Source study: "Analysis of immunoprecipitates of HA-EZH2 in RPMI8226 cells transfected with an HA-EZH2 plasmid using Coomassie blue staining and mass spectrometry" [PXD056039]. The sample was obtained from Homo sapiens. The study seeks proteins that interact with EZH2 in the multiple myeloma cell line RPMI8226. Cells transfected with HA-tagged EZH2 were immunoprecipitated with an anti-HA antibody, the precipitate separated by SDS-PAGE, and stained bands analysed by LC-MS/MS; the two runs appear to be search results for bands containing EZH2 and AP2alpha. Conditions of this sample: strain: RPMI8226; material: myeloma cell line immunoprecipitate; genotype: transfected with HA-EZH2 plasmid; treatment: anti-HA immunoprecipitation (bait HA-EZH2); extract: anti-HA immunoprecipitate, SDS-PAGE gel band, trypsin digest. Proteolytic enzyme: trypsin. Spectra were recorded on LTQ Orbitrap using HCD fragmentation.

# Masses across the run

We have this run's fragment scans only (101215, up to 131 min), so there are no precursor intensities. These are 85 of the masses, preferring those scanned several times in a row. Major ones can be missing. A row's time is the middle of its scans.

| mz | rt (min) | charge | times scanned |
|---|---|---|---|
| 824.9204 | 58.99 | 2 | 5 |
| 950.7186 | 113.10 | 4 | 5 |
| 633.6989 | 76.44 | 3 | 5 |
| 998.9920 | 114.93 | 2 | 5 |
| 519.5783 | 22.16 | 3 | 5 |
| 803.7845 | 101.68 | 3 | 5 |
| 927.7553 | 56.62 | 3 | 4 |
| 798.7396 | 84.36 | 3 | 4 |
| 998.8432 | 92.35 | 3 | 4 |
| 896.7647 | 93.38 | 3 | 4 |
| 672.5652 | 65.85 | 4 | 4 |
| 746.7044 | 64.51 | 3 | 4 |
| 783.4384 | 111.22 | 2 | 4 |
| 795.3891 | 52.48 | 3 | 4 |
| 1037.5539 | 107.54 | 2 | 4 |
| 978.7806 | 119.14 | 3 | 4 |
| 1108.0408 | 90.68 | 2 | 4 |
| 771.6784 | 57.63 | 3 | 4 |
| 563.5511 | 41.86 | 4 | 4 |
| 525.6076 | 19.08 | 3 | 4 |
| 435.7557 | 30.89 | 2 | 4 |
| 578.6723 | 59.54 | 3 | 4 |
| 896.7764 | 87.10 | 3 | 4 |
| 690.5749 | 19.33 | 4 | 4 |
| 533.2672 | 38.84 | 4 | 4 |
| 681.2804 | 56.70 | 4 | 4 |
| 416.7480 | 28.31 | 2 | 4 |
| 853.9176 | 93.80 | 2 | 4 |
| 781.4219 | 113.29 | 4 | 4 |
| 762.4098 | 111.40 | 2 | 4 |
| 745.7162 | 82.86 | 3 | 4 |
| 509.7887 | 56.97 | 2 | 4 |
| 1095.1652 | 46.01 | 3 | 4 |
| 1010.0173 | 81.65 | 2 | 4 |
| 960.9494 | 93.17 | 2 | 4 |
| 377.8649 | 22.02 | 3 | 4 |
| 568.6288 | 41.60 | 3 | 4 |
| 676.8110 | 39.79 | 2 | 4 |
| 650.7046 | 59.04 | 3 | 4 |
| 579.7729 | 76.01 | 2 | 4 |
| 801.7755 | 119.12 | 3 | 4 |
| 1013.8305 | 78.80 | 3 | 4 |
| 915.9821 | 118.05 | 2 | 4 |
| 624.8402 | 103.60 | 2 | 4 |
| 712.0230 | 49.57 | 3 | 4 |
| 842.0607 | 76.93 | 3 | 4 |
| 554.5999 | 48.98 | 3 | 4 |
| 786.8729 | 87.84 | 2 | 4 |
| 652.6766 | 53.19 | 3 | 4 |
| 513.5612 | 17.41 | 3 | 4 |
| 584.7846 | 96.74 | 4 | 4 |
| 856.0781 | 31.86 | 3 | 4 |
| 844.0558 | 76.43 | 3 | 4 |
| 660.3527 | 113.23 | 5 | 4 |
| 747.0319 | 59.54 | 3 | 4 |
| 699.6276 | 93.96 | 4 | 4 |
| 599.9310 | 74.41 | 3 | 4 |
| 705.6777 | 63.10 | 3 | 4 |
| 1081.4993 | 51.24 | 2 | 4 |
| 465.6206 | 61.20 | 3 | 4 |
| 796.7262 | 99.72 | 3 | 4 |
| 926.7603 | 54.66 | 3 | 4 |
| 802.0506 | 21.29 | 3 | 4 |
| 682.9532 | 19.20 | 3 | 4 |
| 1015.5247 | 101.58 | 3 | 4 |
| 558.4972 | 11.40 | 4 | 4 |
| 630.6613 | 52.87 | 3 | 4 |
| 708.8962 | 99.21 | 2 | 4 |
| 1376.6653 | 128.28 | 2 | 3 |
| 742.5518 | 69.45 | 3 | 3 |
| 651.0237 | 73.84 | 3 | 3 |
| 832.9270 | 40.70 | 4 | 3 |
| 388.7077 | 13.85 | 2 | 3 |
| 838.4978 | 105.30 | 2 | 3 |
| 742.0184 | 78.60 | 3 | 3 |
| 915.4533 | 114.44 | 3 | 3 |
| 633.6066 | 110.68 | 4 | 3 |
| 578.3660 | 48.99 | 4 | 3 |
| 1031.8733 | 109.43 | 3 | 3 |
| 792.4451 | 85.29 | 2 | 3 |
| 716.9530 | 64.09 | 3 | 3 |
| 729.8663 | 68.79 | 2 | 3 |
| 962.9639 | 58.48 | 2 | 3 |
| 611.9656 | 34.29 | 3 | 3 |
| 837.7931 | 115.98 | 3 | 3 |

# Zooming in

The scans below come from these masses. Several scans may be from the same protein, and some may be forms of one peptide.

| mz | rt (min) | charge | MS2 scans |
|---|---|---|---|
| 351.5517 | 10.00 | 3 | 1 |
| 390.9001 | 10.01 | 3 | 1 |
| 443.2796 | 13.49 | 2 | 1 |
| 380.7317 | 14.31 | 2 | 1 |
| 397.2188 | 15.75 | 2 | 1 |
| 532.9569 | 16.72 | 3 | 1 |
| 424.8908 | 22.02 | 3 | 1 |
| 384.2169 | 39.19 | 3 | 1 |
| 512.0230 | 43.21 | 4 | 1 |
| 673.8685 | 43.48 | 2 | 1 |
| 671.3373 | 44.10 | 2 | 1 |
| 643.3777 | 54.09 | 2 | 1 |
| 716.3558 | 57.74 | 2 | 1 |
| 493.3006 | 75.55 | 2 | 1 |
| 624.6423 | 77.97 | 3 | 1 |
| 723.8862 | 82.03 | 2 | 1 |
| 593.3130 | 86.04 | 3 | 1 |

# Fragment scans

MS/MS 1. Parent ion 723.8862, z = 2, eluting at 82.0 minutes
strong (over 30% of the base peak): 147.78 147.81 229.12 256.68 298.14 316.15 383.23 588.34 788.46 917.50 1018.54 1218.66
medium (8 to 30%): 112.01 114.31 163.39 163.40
Ranking:
#1 IDSLTESIAQLEK [very high]
Peak assignments:
mz,ion
1018.54,y9
788.46,y7
316.15,b3
917.50,y8
298.14,b3-H2O
229.12,b2
588.34,y5
1218.66,y11

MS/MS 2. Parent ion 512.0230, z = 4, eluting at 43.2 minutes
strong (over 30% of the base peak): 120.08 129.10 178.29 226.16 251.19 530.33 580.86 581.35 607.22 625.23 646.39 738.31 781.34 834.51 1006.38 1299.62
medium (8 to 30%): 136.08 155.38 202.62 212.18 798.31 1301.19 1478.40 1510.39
Ranking:
#1 EHEDNIFTPKPTLFTKK [high]
Peak assignments:
mz,ion
120.08,imm F
834.51,y7
129.10,y1-H2O
625.23,b5
738.31,b6
226.16,PK internal
530.33,y9++
581.35,y10++ iso1
580.86,y10++
607.22,b5-H2O

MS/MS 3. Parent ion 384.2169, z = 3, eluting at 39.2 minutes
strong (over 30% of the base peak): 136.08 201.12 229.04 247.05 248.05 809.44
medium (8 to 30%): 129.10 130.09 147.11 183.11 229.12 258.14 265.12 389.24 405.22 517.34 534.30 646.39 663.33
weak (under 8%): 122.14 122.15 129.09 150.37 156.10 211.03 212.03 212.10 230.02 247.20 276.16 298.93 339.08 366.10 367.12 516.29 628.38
Ranking:
#1 LDIYEKLEK [very high]
Peak assignments:
mz,ion
201.12,a2
809.44,y6
136.08,imm Y
129.10,y1-H2O
517.34,y4
389.24,y3
147.11,y1
534.30,IYEK internal
229.12,b2
405.22,y6++
258.14,y2-H2O
130.09,y1-NH3
628.38,y5-H2O
276.16,y2

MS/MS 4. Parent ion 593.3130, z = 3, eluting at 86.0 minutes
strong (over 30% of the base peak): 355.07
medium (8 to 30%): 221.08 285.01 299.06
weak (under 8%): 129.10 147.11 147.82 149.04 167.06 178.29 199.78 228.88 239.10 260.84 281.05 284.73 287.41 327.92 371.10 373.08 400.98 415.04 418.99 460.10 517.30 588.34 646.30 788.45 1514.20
Ranking:
#1 DSKIDSLTESIAQLEK isolated at M+1 [high]
Peak assignments:
mz,ion
588.34,y5
788.45,y7
646.30,b6
129.10,y1-H2O
517.30,y4
147.11,y1

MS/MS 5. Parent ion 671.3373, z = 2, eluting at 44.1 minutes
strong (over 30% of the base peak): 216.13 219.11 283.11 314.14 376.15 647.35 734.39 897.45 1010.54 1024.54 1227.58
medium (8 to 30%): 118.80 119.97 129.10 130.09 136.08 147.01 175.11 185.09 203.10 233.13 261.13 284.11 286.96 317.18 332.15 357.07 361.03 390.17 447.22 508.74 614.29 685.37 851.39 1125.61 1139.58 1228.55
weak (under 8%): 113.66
Ranking:
#1 TTELYSPQFGAK [high]
Peak assignments:
mz,ion
734.39,y7
897.45,y8
314.14,b3-H2O
647.35,y6
1010.54,y9
332.15,b3
185.09,b2-H2O
129.10,y1-H2O
1139.58,y10
136.08,imm Y
203.10,b2
175.11,a2
130.09,y1-NH3

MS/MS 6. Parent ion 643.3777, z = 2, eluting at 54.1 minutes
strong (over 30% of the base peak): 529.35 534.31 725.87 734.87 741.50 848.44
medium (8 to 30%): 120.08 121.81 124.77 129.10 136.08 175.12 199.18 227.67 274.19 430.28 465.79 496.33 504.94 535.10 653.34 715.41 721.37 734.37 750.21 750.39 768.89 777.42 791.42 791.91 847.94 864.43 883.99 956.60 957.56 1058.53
Ranking:
#1 LSENTVIVGVVR [very high]
Peak assignments:
mz,ion
534.31,y10-H2O++
741.50,y7
529.35,y5
956.60,y9
430.28,y4
175.12,y1
274.19,y2

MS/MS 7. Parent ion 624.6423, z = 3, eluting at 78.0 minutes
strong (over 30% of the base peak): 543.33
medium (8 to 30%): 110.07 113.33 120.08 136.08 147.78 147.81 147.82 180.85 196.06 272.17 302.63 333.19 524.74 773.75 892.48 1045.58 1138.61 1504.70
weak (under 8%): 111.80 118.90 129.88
Ranking:
#1 TM[+15.9949]EAFHFVSYVPITGR isolated at M+1 [moderate]
Peak assignments:
mz,ion
543.33,y5
136.08,imm Y
892.48,y8
524.74,b9-H2O++
333.19,y3
1138.61,y10
272.17,y5++
110.07,imm H
120.08,imm F

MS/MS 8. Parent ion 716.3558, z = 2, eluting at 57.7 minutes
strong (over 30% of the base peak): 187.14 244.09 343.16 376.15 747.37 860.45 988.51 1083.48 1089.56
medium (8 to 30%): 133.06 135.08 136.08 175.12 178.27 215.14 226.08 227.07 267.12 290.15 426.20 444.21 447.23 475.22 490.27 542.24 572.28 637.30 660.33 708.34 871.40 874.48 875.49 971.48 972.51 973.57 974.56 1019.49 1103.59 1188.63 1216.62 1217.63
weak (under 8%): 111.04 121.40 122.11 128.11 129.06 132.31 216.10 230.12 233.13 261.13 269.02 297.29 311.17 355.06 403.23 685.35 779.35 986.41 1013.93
Ranking:
#1 DQVTQLSQELDR [very high]
Peak assignments:
mz,ion
244.09,b2
1089.56,y9
747.37,y6
860.45,y7
988.51,y8
343.16,b3
1188.63,y10
175.12,y1
227.07,b2-NH3
426.20,b4-H2O
226.08,b2-H2O
971.48,y8-NH3
290.15,y2
444.21,b4
660.33,y5
572.28,b5
216.10,a2
230.12,TQ internal
685.35,b6
403.23,y3

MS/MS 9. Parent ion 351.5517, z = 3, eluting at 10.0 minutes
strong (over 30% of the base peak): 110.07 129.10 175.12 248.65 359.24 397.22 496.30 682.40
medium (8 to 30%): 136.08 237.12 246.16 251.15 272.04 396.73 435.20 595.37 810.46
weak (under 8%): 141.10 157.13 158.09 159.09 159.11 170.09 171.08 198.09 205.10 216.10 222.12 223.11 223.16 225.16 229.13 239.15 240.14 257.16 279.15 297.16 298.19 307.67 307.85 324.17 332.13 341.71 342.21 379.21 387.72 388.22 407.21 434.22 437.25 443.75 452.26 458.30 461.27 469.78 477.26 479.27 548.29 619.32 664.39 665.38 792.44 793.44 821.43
Ranking:
#1 LKQSVHLAR isolated at M+1 [very high]
Peak assignments:
mz,ion
359.24,y3
682.40,y6
496.30,y4
397.22,y7-NH3++
248.65,y4++
110.07,imm H
175.12,y1
810.46,y7
396.73,y7-H2O++
246.16,y2
595.37,y5
251.15,HL internal
793.44,y7-NH3
469.78,y8++
198.09,QS-H2O internal
324.17,SVH internal
479.27,y4-NH3
341.71,y6++
158.09,y1-NH3
342.21,y3-NH3
216.10,QS internal
461.27,y8-NH3++
437.25,SVHL internal
257.16,KQ internal
223.16,HL-CO internal
229.13,y2-NH3
298.19,y5++
664.39,y6-H2O
792.44,y7-H2O
665.38,y6-NH3
225.16,b2-NH3

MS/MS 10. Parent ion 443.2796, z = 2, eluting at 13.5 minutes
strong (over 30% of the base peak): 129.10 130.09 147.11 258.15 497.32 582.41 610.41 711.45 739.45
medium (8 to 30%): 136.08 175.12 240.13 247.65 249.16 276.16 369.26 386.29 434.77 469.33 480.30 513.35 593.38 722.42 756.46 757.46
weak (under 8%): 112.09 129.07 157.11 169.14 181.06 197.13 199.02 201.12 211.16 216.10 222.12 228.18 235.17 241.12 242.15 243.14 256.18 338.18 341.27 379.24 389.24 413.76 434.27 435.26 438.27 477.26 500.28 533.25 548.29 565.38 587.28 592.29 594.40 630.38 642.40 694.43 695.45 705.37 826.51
Ranking:
#1 RVLQLEK [very high]
Peak assignments:
mz,ion
497.32,b4
739.45,b6
610.41,b5
582.41,a5
147.11,y1
129.10,y1-H2O
711.45,a6
130.09,y1-NH3
258.15,y2-H2O
369.26,b3
249.16,b4++
276.16,y2
469.33,a4
434.77,prec-NH3++
722.42,b6-NH3
593.38,b5-NH3
480.30,b4-NH3
434.27,prec-H2O++
256.18,b2
389.24,y3
341.27,a3
243.14,LE internal
630.38,y5
242.15,LQ internal
500.28,y4-NH3
112.09,imm R-NH3
228.18,a2

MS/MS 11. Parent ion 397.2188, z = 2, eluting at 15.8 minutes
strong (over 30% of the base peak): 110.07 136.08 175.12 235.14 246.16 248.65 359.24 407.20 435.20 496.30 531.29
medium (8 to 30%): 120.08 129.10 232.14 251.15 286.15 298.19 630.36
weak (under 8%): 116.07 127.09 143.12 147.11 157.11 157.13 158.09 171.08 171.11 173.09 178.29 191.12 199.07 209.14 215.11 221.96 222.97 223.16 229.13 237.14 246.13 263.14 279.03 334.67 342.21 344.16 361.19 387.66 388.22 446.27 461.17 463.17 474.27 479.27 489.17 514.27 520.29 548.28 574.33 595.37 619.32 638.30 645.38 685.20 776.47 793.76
Ranking:
#1 [-17.0265]-QSVHLAR [very high]
Peak assignments:
mz,ion
359.24,y3
248.65,y4++
110.07,imm H
496.30,y4
246.16,y2
175.12,y1
407.20,a4
435.20,b4
251.15,HL internal
298.19,y5++
548.28,b5
158.09,y1-NH3
229.13,y2-NH3
479.27,y4-NH3
223.16,HL-CO internal
171.08,a2
619.32,b6
595.37,y5
520.29,a5
342.21,y3-NH3
237.14,VH internal
388.22,prec-H2O++
209.14,VH-CO internal
157.11,y1-H2O
199.07,b2

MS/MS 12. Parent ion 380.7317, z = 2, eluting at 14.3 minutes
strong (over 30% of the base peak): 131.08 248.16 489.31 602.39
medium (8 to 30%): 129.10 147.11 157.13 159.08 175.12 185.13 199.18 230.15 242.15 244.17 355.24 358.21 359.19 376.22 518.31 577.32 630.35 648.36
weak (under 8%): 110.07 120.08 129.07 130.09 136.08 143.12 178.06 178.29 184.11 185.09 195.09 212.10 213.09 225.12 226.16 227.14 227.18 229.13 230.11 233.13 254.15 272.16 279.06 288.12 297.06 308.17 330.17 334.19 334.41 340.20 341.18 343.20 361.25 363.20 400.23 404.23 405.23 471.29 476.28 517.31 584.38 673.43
Ranking:
#1 SALLQTK [high]
Peak assignments:
mz,ion
131.08,a2
489.31,y4
248.16,y2
602.39,y5
359.19,y3-NH3
159.08,b2
358.21,y3-H2O
157.13,AL-CO internal
376.22,y3
129.10,y1-H2O
199.18,LL-CO internal
242.15,LQ internal
147.11,y1
185.13,AL internal
230.15,y2-H2O
355.24,LLQ internal
244.17,a3
673.43,y6
227.18,LL internal
130.09,y1-NH3
343.20,LQT internal
212.10,QT-H2O internal
230.11,QT internal
471.29,y4-H2O
272.16,b3
254.15,b3-H2O
584.38,y5-H2O

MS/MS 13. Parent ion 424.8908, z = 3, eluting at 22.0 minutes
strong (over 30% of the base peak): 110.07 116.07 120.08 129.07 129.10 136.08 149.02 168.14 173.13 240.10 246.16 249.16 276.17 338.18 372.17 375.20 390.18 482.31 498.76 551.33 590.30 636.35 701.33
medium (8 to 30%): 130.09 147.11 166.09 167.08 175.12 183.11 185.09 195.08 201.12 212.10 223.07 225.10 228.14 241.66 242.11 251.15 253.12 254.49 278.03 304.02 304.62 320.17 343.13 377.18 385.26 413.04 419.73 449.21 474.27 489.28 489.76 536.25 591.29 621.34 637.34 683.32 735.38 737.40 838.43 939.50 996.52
Ranking:
#1 LYGTTTFKDAR [very high]
Peak assignments:
mz,ion
136.08,imm Y
246.16,y2
120.08,imm F
498.76,y9++
636.35,y5
249.16,a2
737.40,y6
175.12,y1
419.73,y7++
939.50,y8
489.28,y4
489.76,y9-H2O++
996.52,y9

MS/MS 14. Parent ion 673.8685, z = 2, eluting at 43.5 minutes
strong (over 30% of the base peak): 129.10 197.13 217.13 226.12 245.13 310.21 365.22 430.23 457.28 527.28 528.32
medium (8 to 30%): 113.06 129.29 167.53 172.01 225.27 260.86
Ranking: no confident match

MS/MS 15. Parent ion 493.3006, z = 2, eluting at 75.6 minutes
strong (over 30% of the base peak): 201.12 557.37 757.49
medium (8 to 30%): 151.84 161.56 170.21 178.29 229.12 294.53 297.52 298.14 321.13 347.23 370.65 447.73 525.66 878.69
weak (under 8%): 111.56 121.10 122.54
Ranking:
#1 DLSIPLSIK [high]
Peak assignments:
mz,ion
201.12,a2
557.37,y5
757.49,y7
298.14,b3-H2O
229.12,b2
347.23,y3

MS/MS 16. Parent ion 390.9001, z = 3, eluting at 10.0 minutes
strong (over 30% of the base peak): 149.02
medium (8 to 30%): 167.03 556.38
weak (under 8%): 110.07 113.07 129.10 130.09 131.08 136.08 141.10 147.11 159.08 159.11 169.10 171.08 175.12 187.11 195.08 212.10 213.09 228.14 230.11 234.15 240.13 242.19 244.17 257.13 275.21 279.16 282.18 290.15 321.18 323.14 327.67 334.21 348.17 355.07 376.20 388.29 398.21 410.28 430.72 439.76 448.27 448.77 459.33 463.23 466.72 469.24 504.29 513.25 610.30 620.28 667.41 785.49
Ranking:
#1 ASVQTQPAIKK [very high]
Peak assignments:
mz,ion
556.38,y5
129.10,y1-H2O
147.11,y1
275.21,y2
785.49,y7
448.77,y8-NH3++
131.08,a2
240.13,b3-H2O
130.09,y1-NH3
159.08,b2
459.33,y4
388.29,y3
448.27,y8-H2O++
667.41,y6-NH3
469.24,b5-H2O
334.21,y6-NH3++

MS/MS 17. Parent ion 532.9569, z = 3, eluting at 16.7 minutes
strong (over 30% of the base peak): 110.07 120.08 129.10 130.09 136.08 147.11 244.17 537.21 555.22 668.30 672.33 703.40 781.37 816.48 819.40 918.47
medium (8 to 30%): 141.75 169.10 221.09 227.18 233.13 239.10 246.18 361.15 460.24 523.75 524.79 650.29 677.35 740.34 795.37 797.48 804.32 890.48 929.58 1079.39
Ranking:
#1 HSENSLLLTKTEPK [high]
Peak assignments:
mz,ion
129.10,y1-H2O
147.11,y1
244.17,y2
555.22,b5
668.30,b6
816.48,y7
781.37,b7
703.40,y6
110.07,imm H
130.09,y1-NH3
537.21,b5-H2O
650.29,b6-H2O
929.58,y8
460.24,TKTE internal
677.35,b12++
227.18,LL internal

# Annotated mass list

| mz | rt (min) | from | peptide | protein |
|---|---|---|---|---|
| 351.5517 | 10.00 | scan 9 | LKQSVHLAR isolated at M+1 | PIBF1 |
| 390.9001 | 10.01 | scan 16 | ASVQTQPAIKK | BARD1 |
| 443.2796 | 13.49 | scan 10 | RVLQLEK | PIBF1 |
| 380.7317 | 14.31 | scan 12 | SALLQTK | PIBF1 |
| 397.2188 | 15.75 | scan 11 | [-17.0265]-QSVHLAR | PIBF1 |
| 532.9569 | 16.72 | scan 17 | HSENSLLLTKTEPK | PIBF1 |
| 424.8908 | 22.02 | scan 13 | LYGTTTFKDAR | EXOC6B |
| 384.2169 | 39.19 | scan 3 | LDIYEKLEK | PIBF1 |
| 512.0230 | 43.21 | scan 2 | EHEDNIFTPKPTLFTKK | PIBF1 |
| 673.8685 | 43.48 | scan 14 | unlabelled | - |
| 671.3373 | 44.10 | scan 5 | TTELYSPQFGAK | PDE8A |
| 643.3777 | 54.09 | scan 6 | LSENTVIVGVVR | PDE8A |
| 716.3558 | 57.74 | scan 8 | DQVTQLSQELDR | PIBF1 |
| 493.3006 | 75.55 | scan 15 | DLSIPLSIK | BAP1 |
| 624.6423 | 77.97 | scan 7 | TM[+15.9949]EAFHFVSYVPITGR isolated at M+1 (uncertain) | BAP1, if the peptide is right |
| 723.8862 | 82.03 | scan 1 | IDSLTESIAQLEK | PIBF1 |
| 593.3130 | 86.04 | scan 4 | DSKIDSLTESIAQLEK isolated at M+1 | PIBF1 |

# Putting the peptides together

- Scans 1, 2, 3, 4, 8, 9, 10, 11, 12 and 17: 10 peptides of Progesterone-induced-blocking factor 1 (PIBF1, Q8WXW3). These scans cover residues 527-535, 574-589, 603-614, 637-652, 662-668, 699-712 and 728-744 of its 757 residues.
- Scans 5 and 6: 2 peptides of High affinity cAMP-specific and IBMX-insensitive 3',5'-cyclic phosphodiesterase 8A (PDE8A, O60658). These scans cover residues 152-163 and 424-435 of its 829 residues.